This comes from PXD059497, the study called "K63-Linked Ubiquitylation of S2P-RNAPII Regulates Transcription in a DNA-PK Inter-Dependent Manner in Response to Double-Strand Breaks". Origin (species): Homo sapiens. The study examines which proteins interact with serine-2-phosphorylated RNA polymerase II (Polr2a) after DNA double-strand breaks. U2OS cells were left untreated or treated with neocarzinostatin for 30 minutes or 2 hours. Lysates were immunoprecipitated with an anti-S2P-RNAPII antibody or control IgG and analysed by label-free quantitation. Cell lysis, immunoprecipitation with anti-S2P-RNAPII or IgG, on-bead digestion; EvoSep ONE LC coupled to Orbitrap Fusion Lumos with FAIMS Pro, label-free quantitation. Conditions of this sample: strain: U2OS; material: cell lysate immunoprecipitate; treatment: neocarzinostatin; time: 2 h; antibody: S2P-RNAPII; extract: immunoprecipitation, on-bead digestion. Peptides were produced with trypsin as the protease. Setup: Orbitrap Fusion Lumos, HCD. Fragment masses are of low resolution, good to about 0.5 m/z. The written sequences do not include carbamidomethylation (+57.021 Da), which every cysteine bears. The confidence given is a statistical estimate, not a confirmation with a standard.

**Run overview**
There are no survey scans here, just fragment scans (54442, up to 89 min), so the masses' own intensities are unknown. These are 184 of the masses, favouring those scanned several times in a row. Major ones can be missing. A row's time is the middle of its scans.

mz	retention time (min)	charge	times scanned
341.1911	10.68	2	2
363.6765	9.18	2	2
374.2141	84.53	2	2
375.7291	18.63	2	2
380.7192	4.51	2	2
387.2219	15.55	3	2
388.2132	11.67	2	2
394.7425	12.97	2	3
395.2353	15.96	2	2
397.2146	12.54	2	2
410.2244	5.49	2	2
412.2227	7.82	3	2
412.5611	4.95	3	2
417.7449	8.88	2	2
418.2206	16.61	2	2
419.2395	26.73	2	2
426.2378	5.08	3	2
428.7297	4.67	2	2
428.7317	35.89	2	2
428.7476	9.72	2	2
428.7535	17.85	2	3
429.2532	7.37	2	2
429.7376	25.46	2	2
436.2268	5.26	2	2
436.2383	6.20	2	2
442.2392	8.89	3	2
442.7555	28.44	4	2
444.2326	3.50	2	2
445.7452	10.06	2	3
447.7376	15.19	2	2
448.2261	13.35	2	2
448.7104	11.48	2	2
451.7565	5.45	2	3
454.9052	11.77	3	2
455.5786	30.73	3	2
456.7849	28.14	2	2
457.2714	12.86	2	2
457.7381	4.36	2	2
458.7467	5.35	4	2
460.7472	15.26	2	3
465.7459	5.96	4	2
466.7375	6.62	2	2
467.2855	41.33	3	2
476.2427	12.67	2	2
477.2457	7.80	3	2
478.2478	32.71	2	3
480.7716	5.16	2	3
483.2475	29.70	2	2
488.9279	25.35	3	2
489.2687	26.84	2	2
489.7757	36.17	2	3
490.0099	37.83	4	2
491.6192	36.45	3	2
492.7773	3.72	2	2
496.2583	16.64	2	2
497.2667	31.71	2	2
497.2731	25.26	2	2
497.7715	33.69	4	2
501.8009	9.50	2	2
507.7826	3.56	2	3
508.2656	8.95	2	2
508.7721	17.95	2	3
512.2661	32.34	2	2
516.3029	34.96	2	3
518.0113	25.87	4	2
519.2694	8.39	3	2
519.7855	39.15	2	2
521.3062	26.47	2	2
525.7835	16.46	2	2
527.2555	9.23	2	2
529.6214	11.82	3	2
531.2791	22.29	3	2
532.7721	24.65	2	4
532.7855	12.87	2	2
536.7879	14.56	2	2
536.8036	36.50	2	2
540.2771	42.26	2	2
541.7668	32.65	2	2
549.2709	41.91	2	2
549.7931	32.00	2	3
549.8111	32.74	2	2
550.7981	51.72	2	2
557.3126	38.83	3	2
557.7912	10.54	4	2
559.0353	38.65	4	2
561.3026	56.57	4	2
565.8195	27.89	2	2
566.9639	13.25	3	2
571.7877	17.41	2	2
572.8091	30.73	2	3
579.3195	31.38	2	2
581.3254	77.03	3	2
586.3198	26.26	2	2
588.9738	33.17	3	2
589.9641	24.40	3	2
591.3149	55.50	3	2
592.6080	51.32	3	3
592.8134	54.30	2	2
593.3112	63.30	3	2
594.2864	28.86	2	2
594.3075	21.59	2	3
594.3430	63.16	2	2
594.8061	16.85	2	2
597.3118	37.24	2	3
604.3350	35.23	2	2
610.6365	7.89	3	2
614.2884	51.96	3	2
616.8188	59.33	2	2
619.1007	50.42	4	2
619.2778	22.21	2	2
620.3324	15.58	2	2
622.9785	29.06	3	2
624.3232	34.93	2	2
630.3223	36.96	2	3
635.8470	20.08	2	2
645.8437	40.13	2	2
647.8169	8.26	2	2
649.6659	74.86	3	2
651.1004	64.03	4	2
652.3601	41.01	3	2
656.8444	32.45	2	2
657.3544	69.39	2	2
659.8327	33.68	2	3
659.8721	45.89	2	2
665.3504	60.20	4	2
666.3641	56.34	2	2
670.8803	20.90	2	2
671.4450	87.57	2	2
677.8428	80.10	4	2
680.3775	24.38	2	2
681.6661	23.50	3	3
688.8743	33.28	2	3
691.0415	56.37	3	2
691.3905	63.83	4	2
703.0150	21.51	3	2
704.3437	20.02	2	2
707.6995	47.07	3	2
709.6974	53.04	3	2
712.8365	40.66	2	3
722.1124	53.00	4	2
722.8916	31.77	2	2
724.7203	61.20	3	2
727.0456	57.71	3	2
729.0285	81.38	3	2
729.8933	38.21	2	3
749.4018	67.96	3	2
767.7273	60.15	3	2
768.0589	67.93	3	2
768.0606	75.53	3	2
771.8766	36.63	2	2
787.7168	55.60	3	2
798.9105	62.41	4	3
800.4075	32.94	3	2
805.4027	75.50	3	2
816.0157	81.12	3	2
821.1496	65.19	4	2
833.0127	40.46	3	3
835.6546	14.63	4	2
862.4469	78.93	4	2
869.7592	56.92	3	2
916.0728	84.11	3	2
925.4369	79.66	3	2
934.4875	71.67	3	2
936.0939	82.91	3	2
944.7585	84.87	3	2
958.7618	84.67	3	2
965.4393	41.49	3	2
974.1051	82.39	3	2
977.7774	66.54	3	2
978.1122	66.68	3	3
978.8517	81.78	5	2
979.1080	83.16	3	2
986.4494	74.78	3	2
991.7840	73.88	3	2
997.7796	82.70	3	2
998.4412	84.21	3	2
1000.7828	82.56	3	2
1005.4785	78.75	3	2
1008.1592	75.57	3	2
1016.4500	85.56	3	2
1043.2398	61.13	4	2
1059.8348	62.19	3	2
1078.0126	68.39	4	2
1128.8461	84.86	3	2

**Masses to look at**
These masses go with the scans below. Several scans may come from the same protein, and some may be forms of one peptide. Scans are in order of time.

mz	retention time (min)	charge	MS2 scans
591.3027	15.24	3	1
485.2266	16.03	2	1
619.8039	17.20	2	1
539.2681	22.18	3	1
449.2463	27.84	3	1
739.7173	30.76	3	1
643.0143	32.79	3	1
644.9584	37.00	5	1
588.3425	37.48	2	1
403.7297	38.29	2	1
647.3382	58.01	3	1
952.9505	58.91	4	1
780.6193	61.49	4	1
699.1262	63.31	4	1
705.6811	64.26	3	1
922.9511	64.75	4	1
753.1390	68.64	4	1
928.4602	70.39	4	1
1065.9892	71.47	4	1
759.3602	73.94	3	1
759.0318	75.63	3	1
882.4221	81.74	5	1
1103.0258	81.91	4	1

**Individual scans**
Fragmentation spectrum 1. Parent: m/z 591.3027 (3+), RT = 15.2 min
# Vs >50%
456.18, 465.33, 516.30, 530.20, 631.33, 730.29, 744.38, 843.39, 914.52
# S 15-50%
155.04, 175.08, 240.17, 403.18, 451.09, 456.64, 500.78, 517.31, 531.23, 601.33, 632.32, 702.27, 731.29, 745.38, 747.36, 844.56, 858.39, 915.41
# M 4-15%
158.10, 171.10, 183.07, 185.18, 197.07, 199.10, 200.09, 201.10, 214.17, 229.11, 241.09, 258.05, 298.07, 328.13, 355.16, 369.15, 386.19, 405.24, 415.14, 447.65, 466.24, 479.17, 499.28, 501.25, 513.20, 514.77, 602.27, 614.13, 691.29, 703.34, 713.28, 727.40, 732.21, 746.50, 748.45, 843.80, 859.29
Peak labels:
158.10,y1-NH3
175.08,y1
199.10,b3-H2O++
258.05,a2
386.19,y3-NH3
403.18,y3
415.14,b3
456.18,b8-H2O++
465.33,b8++
499.28,y4-NH3
513.20,b4-NH3
514.77,b9++
516.30,y4
517.31,y4 isotope
530.20,b4
531.23,b4 isotope
601.33,b5
602.27,b5 isotope
631.33,y5
632.32,y5 isotope
713.28,b6-NH3
727.40,y6-NH3
730.29,b6
731.29,b6 isotope
744.38,y6
745.38,y6 isotope
843.39,y7
858.39,b7
859.29,b7 isotope
914.52,y8
915.41,y8 isotope
Putative peptide: REEDAEKAVIDLNNR
Posterior probability: 99%

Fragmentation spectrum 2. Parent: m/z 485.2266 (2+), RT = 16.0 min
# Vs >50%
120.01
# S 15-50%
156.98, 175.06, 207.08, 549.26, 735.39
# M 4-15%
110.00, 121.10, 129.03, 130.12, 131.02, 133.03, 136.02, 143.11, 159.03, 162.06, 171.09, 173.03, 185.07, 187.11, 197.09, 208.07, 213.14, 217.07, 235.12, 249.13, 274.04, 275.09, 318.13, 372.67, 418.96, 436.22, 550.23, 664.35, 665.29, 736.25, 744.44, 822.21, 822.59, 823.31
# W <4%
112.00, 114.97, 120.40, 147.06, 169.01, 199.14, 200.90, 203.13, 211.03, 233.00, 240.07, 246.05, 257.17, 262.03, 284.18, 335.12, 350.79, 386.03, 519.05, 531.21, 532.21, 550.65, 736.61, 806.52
Peak labels:
175.06,y1
207.08,a2
217.07,b2-H2O
235.12,b2
318.13,y2-NH3
335.12,y2
436.22,y3
531.21,y4-H2O
549.26,y4
550.23,y4 isotope
664.35,y5
735.39,y6
736.25,y6 isotope
822.59,y7
Putative peptide: FSADLTCR
Posterior probability: 99%

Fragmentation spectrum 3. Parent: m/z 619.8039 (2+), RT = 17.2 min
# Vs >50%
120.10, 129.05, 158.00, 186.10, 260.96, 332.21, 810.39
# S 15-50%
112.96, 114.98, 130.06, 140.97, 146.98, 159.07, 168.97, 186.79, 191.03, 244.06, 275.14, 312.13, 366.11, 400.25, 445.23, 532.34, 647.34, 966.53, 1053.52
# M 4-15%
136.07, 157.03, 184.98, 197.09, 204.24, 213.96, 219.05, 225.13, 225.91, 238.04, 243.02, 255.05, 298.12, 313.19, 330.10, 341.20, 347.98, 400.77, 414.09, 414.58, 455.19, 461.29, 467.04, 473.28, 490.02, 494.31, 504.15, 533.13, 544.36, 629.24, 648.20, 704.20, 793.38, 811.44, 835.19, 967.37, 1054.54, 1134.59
Peak labels: no ion series assigned
Putative peptide: none found

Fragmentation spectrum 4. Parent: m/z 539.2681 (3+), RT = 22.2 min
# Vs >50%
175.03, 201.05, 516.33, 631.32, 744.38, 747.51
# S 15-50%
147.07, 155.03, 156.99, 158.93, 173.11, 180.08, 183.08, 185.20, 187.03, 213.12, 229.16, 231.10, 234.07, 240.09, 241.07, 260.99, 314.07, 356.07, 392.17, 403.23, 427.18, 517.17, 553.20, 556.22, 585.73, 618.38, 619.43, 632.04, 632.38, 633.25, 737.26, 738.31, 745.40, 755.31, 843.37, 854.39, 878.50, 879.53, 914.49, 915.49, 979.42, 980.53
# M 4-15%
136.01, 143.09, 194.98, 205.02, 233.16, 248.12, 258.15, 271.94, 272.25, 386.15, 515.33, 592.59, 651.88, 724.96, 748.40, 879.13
Compared with scan 1, this peptide measures about 156.10 Da lighter. The peaks in common include that scan's y1, y3, y4, y5, y6, y7 and y8.
Peak labels:
175.03,y1
231.10,a2
356.07,b3-H2O
386.15,y3-NH3
403.23,y3
427.18,b4-H2O
516.33,y4
517.17,y4 isotope
556.22,b5-H2O
631.32,y5
744.38,y6
745.40,y6 isotope
755.31,b7-H2O
843.37,y7
854.39,b8-H2O
914.49,y8
Putative peptide: EEDAEKAVIDLNNR
Posterior probability: 99%

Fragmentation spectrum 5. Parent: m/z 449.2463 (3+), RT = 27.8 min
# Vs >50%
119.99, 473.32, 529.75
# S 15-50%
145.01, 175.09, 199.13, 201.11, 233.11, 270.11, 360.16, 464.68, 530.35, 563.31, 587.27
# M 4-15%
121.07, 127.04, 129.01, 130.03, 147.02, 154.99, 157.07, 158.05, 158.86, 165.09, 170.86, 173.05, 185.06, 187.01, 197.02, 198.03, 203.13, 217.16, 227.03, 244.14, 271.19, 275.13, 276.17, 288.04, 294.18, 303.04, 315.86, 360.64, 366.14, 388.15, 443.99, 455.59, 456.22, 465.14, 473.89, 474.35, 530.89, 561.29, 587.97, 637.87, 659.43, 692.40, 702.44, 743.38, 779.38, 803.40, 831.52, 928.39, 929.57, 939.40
Peak labels:
119.99,Imm-F
154.99,b2-H2O
157.07,y1-H2O
173.05,b2
175.09,y1
201.11,b4++
270.11,b3-H2O or y2-H2O
288.04,b3 or y2
360.16,y5++
473.32,y7++
529.75,y8++ or b9++
563.31,y4
587.27,y9++
637.87,y10++
Putative peptide: ATDLPERFQLR
Posterior probability: 95%

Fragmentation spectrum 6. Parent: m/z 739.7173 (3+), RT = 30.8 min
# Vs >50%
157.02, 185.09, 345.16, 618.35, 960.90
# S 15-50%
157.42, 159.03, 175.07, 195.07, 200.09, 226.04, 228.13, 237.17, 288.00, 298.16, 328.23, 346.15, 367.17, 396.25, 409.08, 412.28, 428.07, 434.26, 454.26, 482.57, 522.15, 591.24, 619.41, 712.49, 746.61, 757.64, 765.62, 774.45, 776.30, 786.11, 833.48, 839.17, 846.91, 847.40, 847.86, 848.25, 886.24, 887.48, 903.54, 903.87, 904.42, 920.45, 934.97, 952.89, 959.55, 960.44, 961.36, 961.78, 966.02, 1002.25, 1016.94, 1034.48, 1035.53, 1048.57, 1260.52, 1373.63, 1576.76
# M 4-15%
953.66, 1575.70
Peak labels:
157.02,y1-H2O or a2
175.07,y1
185.09,b2
298.16,b3
328.23,y3-NH3
345.16,y3
412.28,b4
618.35,y6
619.41,y6 isotope
765.62,y14++
833.48,y8
847.40,y15++
903.87,y16++
920.45,y9
960.90,y17++
1016.94,y18++
1034.48,y10
1373.63,y13
Putative peptide: ALLNIYRNPQNSSQSADGLR
Posterior probability: 99%

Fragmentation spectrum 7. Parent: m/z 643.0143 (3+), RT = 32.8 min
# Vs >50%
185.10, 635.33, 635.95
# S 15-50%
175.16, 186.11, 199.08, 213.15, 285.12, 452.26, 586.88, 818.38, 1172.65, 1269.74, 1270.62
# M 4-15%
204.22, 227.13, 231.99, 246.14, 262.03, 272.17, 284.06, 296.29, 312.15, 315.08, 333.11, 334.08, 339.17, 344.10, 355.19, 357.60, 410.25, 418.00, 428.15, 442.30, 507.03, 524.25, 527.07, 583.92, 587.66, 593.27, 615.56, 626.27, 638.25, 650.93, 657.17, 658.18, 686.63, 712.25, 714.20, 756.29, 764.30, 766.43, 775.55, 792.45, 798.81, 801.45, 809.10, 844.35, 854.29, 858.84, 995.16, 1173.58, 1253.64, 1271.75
Peak labels:
175.16,y1
185.10,a2
213.15,b2
246.14,y2
586.88,y10++
635.33,y11++
818.38,y7
1172.65,y10
1173.58,y10 isotope
1253.64,b13
1269.74,y11
1270.62,y11 isotope
Putative peptide: VLTSGSLPPEKSGEIWAR
Posterior probability: 90%

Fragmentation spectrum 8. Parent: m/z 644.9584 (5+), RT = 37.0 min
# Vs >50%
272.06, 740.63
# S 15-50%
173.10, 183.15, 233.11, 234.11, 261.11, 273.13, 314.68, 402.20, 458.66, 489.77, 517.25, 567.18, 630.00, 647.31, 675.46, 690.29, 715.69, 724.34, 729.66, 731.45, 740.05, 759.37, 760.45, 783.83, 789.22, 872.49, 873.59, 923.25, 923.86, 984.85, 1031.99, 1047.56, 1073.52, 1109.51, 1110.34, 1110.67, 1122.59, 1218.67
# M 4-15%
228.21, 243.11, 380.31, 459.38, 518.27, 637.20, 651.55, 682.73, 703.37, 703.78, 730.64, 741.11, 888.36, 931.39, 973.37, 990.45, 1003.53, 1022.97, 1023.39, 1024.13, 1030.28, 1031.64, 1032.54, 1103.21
Peak labels:
233.11,a2
243.11,b2-H2O
261.11,b2
380.31,y6++
402.20,y3
489.77,b8++
517.25,y4
518.27,y4 isotope
724.34,b13++
740.05,b20+++
759.37,y6
872.49,y7
923.25,y16++
1003.53,y8
1023.39,y18++
1109.51,b20++
Putative peptide: FLLNKKPHVVTVAGENRDAQMLIEDVKR
Posterior probability: 90%

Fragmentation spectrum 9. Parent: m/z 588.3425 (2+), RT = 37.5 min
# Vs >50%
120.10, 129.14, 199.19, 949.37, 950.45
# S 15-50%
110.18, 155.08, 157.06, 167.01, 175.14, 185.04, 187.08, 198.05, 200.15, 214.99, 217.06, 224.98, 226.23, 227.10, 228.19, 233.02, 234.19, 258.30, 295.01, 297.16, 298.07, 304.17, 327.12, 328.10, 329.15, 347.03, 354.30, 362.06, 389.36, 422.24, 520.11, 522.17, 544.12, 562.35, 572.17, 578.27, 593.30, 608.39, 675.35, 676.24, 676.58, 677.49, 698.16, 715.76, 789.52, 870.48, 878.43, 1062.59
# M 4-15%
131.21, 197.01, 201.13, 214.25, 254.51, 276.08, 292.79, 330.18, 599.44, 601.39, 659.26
Peak labels:
120.10,Imm-F
157.06,y1-H2O
175.14,y1
199.19,a2
227.10,b2
298.07,b3
304.17,y2-H2O
389.36,y7++
659.26,y6-NH3
878.43,y8
949.37,y9
1062.59,y10
Putative peptide: ILATTPSAVFR
Posterior probability: 85%

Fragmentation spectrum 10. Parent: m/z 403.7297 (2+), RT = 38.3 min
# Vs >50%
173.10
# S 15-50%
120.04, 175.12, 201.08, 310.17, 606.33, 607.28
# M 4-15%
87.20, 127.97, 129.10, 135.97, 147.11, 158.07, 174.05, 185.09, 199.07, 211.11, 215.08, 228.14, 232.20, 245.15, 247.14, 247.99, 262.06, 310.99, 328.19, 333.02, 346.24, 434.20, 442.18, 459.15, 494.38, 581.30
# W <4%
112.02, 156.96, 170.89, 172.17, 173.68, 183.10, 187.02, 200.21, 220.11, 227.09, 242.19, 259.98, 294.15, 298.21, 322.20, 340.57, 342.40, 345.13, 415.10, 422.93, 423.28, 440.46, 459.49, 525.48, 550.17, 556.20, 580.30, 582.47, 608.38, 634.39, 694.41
Peak labels:
120.04,Imm-F
158.07,y1-NH3
173.10,a2
175.12,y1
183.10,b2-H2O
201.08,b2
215.08,y2-NH3
232.20,y2
328.19,y3-NH3
345.13,y3
459.15,y4
606.33,y5
Putative peptide: SIFNLGR
Posterior probability: 70%
Alternative assignments: VTFGLNR (confidence 15%)

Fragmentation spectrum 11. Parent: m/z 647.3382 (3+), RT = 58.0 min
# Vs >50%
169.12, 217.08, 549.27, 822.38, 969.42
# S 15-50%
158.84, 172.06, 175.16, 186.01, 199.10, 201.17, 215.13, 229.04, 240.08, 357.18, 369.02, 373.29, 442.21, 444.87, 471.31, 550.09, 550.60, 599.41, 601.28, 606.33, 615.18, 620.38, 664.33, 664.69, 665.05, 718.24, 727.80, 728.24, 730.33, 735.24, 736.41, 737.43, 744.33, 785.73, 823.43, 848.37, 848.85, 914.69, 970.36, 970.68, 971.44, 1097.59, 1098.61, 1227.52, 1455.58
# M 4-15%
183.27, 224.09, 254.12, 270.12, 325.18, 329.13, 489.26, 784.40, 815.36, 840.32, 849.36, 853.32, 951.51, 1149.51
Compared with scan 2, this peptide measures about 970.55 Da heavier. Shared peaks include that scan's y1, y4, y5, y6 and y7.
Peak labels:
175.16,y1
217.08,a2
373.29,b3
549.27,y4
601.28,b5
664.33,y5
728.24,y12++
735.24,y6
736.41,y6 isotope
784.40,y13++
822.38,y7
823.43,y7 isotope
848.85,y14++
969.42,y8
970.36,y8 isotope
1097.59,y9
1098.61,y9 isotope
Putative peptide: IMKIDIEKFSADLTCR
Posterior probability: 99%

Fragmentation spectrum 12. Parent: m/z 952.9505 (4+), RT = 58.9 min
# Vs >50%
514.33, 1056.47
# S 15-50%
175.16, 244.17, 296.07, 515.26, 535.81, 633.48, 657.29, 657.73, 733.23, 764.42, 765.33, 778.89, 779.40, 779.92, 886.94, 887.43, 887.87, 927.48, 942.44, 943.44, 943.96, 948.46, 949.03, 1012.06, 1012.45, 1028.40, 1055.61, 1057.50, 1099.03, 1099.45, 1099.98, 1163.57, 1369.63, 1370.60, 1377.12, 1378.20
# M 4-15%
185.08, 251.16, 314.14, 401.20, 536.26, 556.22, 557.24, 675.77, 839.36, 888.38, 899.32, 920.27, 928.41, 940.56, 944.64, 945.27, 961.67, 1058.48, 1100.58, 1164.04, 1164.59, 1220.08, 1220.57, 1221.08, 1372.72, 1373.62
Peak labels:
175.16,y1
244.17,b2
401.20,y3
514.33,y4
515.26,y4 isotope
535.81,y9++
633.48,b5
764.42,b6
765.33,b6 isotope
778.89,y13++
886.94,y15++
927.48,b7
928.41,b7 isotope
940.56,y8-NH3
943.96,y16++
948.46,parent-H2O++++
1012.45,y17++
1055.61,y18++
1056.47,b8
1057.50,b8 isotope
1099.45,y19++
1163.57,y20++
1220.57,y21++
1369.63,b11 or b23++
1377.12,y24++
Putative peptide: RSIFEMYEPSELESSHLTDQDNEIRATDLPER at M+1
Posterior probability: 98%

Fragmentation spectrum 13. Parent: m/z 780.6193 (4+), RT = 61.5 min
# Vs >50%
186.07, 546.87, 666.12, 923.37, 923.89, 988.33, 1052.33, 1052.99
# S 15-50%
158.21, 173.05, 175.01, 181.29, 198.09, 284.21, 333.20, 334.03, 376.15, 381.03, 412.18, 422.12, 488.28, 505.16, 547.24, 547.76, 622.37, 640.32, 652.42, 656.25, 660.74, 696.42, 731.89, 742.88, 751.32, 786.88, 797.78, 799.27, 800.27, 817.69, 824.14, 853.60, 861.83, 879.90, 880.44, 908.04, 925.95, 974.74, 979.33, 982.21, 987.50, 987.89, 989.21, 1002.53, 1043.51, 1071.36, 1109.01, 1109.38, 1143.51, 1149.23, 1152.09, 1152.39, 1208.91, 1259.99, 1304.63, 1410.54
Peak labels:
158.21,a2
175.01,y1
186.07,b2
333.20,b3
488.28,b5-NH3
505.16,b5
546.87,y10++
660.74,y12++
751.32,y7
800.27,y14++
879.90,y15++
923.37,y16++
988.33,y17++
1002.53,y27+++
1052.33,y18++
1109.01,y19++
1143.51,y20-NH3++ or y20-H2O++
1152.39,y20++
1208.91,y21++
Putative peptide: NAFATPTISLQESCDYLDRGQPASSFSR at M+1
Posterior probability: 90%
Alternative assignments: NAFATPTISLQESCDYLDRGQ(deam)PASSFSR (confidence 5%)

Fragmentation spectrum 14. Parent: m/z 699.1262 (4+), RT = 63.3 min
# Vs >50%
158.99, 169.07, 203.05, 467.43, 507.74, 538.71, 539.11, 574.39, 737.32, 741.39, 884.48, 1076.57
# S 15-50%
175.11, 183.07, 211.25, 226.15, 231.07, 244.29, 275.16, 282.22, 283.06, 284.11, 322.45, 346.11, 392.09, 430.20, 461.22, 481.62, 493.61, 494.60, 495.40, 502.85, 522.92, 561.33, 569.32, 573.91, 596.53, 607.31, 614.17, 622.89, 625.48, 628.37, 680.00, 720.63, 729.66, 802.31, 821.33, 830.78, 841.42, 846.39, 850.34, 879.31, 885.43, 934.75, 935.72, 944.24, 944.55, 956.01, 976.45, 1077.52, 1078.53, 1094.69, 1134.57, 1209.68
Peak labels:
203.05,a2
231.07,b2
275.16,y2
346.11,y3
461.22,y4
574.39,y5
622.89,b11++
628.37,b5
737.32,y6
884.48,y7
885.43,y7 isotope
944.55,b8-NH3
956.01,b17++
1076.57,b9
1077.52,b9 isotope
1094.69,y9
1209.68,y10
Putative peptide: TELRKEGFDPAIVKDPLFYLDAQK
Posterior probability: 99%

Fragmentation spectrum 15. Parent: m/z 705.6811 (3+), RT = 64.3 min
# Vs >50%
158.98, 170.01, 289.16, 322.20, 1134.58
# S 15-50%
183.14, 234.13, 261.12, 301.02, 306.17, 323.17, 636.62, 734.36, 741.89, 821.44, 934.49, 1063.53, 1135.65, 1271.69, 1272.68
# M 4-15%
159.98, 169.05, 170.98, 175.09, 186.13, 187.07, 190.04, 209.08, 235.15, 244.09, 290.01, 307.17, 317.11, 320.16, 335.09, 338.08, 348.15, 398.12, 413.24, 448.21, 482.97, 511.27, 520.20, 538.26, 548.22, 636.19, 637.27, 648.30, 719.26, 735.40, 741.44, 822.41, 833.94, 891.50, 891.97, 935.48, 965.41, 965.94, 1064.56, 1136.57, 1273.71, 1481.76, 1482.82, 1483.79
Peak labels:
158.98,Imm-W
175.09,y1
306.17,a2
322.20,y2
520.20,y4-H2O
538.26,y4
636.62,y11++
637.27,y5
648.30,b11++
734.36,y6
735.40,y6 isotope
741.89,y13++
821.44,y7
822.41,y7 isotope
833.94,y15++
891.50,y16++
934.49,y8
935.48,y8 isotope
965.41,y17++
1063.53,y9
1064.56,y9 isotope
1134.58,y10
1135.65,y10 isotope
1271.69,y11
1272.68,y11 isotope
1481.76,y13
1482.82,y13 isotope
Putative peptide: WFN(deam)GQPIHAELSPVTDFR
Posterior probability: 85%

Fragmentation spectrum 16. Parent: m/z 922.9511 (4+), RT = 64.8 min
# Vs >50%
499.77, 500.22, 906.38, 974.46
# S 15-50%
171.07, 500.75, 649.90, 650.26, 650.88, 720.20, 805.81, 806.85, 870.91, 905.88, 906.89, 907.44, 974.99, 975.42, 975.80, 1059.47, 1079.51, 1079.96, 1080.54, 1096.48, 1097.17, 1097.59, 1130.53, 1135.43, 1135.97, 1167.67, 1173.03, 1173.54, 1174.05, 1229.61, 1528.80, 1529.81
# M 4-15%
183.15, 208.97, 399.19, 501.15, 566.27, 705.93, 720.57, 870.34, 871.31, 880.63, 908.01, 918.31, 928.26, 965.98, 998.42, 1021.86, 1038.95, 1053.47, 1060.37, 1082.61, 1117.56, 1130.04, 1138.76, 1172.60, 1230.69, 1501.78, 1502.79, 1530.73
Peak labels:
171.07,b2
399.19,b4
499.77,y7++
566.27,y4
650.26,y16+++
705.93,y11++
720.20,y18+++
805.81,y13++
870.34,b15++ or y14++
906.38,y15++
974.46,y16++ or b17++
998.42,y7
1038.95,b18++
1079.96,y18++
1082.61,b9
1096.48,y8-NH3 or y27+++
1138.76,b20++
1229.61,b10
1230.69,b10 isotope
1528.80,b13
1529.81,b13 isotope
Putative peptide: AVIDLNNRWFNGQPIHAELSPVTDFREACCR at M+3
Posterior probability: 85%

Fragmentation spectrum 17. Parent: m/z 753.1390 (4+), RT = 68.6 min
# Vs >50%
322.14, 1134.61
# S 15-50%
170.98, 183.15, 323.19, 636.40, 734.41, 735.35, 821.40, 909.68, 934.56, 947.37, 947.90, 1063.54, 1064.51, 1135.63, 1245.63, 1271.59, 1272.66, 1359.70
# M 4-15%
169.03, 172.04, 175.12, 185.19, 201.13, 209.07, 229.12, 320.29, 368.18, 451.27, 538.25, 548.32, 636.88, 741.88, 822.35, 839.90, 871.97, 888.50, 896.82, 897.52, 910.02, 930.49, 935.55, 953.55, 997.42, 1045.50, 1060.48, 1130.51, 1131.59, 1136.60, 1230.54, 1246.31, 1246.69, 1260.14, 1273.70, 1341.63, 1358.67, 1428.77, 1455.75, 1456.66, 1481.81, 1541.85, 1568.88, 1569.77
Against scan 15, this peptide measures about 894.51 Da heavier. Recurring here: that scan's y7, y8, y9, y10, y11, y11++, y13 and y13++.
Peak labels:
170.98,b2
175.12,y1
322.14,y2
368.18,y6++
538.25,y4
636.40,y11++
734.41,y6
735.35,y6 isotope
741.88,y13++
821.40,y7
822.35,y7 isotope
896.82,b24+++
909.68,y23+++
934.56,y8
935.55,y8 isotope
947.37,y24+++
1045.50,y9-H2O
1063.54,y9
1134.61,y10
1271.59,y11
1272.66,y11 isotope
1481.81,y13
Putative peptide: AVIDLNNRWFNGQPIHAELSPVTDFR
Posterior probability: 99%

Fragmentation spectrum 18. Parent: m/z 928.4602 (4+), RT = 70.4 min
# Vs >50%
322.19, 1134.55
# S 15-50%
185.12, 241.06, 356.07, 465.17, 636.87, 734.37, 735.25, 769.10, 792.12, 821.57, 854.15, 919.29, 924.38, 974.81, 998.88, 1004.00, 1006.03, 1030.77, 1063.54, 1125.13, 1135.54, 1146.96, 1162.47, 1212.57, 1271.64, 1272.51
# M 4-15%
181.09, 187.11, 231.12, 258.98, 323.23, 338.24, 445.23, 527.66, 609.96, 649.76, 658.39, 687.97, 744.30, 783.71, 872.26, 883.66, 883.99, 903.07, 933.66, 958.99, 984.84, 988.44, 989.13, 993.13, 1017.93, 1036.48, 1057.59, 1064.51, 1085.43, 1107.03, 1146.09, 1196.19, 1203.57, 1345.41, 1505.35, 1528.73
Relative to scan 17, this peptide measures about 701.28 Da heavier. Recurring here: that scan's y2, y6, y9, y10 and y11. Moved by the same mass: that scan's b2 to 872.26 (b8 here).
Peak labels:
231.12,a2
241.06,b2-H2O
258.98,b2
322.19,y2
356.07,b3-H2O
445.23,b4
734.37,y6
744.30,b19+++
872.26,b8
1004.00,y26+++
1057.59,y18++
1063.54,y9
1064.51,y9 isotope
1134.55,y10
1271.64,y11
1505.35,y26++
1528.73,b27-H2O++
Putative peptide: EEDAEKAVIDLNNRWFNGQPIHAELSPVTDFR
Posterior probability: 90%

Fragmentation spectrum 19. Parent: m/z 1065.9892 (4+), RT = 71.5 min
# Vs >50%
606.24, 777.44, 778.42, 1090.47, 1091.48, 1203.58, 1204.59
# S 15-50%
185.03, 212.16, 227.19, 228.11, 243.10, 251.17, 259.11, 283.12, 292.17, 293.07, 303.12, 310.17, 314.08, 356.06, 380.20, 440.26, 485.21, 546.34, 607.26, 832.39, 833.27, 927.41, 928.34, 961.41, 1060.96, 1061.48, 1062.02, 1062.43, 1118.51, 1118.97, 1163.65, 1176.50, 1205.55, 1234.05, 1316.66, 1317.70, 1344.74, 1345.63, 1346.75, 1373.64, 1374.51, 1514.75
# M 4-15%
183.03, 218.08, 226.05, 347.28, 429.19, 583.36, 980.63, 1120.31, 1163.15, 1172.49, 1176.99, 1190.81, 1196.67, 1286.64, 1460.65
Peak labels: no ion series assigned
Putative peptide: unidentified

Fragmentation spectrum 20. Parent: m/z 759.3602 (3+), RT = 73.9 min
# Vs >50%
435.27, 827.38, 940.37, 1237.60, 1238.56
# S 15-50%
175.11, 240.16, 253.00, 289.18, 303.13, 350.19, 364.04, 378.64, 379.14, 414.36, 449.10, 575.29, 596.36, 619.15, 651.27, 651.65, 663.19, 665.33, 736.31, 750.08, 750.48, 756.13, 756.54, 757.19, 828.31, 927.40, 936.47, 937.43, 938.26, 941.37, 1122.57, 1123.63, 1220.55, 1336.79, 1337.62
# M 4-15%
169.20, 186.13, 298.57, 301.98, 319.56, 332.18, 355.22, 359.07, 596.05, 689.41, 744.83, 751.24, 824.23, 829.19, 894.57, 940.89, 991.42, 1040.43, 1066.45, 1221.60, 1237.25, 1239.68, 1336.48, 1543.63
Peak labels:
175.11,y1
253.00,b2
298.57,b5++
332.18,b3-H2O
350.19,b3
379.14,b6++
414.36,b7++
435.27,y3
449.10,b4
596.36,b5
619.15,y11++
651.27,y5
750.48,y6
756.13,b6
827.38,b7
828.31,b7 isotope
936.47,y8
937.43,y8 isotope
940.37,b8
1122.57,y10
1123.63,y10 isotope
1220.55,y11-NH3
1221.60,y11-NH3 isotope
1237.60,y11
1238.56,y11 isotope
1336.79,y12
1337.62,y12 isotope
Putative peptide: DHPVFCALVN(deam)GEGEVTDFLR
Posterior probability: 90%

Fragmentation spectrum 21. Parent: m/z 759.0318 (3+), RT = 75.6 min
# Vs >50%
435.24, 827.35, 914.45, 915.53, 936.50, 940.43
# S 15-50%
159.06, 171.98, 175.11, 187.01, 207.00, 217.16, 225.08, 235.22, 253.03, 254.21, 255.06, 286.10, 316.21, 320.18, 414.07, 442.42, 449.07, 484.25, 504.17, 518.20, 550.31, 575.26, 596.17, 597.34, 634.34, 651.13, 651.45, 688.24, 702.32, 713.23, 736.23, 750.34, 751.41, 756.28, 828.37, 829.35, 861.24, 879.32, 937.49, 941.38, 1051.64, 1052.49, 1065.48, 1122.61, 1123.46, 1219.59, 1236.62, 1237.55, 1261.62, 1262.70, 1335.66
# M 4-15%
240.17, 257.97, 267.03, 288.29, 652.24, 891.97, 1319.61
Against scan 20, the neutral mass is about 0.99 Da lighter. Shared peaks include scan 20's b7++, b8, y1, y3, y5, y6, y8 and y10.
Peak labels:
175.11,y1
225.08,a2 or b4++
253.03,b2
288.29,y2
414.07,b7++
435.24,y3
449.07,b4
550.31,y4
596.17,b5
634.34,y5-NH3
651.45,y5
750.34,y6
751.41,y6 isotope
756.28,b6
827.35,b7
828.37,b7 isotope
879.32,y7
936.50,y8
937.49,y8 isotope
940.43,b8
941.38,b8 isotope
1065.48,y9
1122.61,y10
1123.46,y10 isotope
1219.59,y11-NH3
1236.62,y11
1335.66,y12
Putative peptide: DHPVFCALVNGEGEVTDFLR
Posterior probability: 99%

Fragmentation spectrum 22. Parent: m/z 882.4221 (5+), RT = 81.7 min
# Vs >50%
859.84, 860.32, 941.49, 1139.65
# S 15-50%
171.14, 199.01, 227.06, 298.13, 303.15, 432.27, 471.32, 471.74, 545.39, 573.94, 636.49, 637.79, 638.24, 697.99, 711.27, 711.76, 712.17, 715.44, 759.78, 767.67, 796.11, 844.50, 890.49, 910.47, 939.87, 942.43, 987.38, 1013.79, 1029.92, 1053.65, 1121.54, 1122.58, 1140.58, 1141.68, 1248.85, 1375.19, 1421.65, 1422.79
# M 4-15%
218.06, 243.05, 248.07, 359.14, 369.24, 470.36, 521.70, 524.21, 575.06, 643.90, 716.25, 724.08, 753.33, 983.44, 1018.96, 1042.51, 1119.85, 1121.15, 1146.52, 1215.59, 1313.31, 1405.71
Peak labels:
303.15,y3
432.27,y4
471.32,y9++
545.39,y5
573.94,b9++
637.79,b10++
643.90,y12++
711.27,b11++
715.44,y7
716.25,y7 isotope
759.78,b12++
844.50,y8
860.32,b14++
941.49,y9
942.43,y9 isotope
1029.92,b17++
1042.51,y10
1119.85,y20++
1121.54,b19++ or y11-H2O
1122.58,y11-NH3
1139.65,y11
1140.58,y11 isotope
1146.52,b9
1421.65,b11
1422.79,b11 isotope
Putative peptide: DSYQRHETEQFPAEPLELAKDYVCSQFPTPEAVLEGAR
Posterior probability: 90%

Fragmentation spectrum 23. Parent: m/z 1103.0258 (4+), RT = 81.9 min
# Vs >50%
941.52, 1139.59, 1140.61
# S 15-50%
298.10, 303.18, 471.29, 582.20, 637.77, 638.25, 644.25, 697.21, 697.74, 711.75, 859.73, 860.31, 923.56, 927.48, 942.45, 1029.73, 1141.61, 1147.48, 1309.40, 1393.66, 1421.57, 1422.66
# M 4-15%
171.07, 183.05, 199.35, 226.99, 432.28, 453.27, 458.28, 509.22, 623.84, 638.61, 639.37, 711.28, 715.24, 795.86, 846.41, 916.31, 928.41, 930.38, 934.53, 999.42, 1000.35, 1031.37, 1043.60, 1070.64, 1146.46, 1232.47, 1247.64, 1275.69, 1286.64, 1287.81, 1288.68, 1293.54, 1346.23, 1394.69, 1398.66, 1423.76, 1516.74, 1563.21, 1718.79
Peak labels:
303.18,y3
432.28,y4
471.29,y9++
509.22,b8++
637.77,b10++
644.25,y6 or y12++
711.75,b11++
916.31,b7
923.56,y9-H2O
941.52,y9
942.45,y9 isotope
999.42,b8-H2O
1000.35,b8-NH3
1029.73,b17++
1139.59,y11
1140.61,y11 isotope
1146.46,b9
1286.64,y12
1287.81,y12 isotope
1421.57,b11
1718.79,b14
Putative peptide: DSYQRHETEQFPAEPLELAKDYVCSQFPTPEAVLEGAR at M+1
Posterior probability: 85%

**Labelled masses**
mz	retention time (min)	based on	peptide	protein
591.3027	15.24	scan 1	REEDAEKAVIDLNNR	U2AF1
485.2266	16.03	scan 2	FSADLTCR	SUPT6H
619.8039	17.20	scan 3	unassigned	-
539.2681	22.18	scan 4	EEDAEKAVIDLNNR	U2AF1
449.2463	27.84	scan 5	ATDLPERFQLR	SUPT6H
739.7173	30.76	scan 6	ALLNIYRNPQNSSQSADGLR	U2AF1
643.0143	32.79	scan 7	VLTSGSLPPEKSGEIWAR	CSTF3
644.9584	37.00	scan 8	FLLNKKPHVVTVAGENRDAQMLIEDVKR	SUPT6H
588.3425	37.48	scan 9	ILATTPSAVFR	AAAS
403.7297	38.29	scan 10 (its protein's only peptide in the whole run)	SIFNLGR (uncertain)	ARHGAP30 (or a close relative), if the peptide is right (rests on one peptide)
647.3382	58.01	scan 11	IMKIDIEKFSADLTCR	SUPT6H
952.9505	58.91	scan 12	RSIFEMYEPSELESSHLTDQDNEIRATDLPER at M+1	SUPT6H
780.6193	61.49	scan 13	NAFATPTISLQESCDYLDRGQPASSFSR at M+1	SUPT6H
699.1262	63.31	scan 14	TELRKEGFDPAIVKDPLFYLDAQK	SLC27A4
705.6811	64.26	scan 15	WFN(deam)GQPIHAELSPVTDFR	U2AF1
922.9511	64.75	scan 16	AVIDLNNRWFNGQPIHAELSPVTDFREACCR at M+3	U2AF1
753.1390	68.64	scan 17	AVIDLNNRWFNGQPIHAELSPVTDFR	U2AF1
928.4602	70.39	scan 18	EEDAEKAVIDLNNRWFNGQPIHAELSPVTDFR	U2AF1
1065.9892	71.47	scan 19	unassigned	-
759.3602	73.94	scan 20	DHPVFCALVN(deam)GEGEVTDFLR	SUPT6H
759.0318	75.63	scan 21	DHPVFCALVNGEGEVTDFLR	SUPT6H
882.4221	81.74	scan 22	DSYQRHETEQFPAEPLELAKDYVCSQFPTPEAVLEGAR	SUPT6H
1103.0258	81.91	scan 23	DSYQRHETEQFPAEPLELAKDYVCSQFPTPEAVLEGAR at M+1	SUPT6H

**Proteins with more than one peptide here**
- Scans 1, 4, 6, 15, 16, 17 and 18: 7 peptides of Splicing factor U2AF 35 kDa subunit (U2AF1, Q01081). These scans cover residues 47-66 and 119-156 of its 240 residues.
- Scans 2, 5, 8, 11, 12, 13, 20, 21, 22 and 23: 8 peptides of Transcription elongation factor SPT6 (SUPT6H, Q7KZ85). These scans cover residues 266-301, 323-350, 552-589, 791-810, 839-866 and 1267-1282 of its 1726 residues.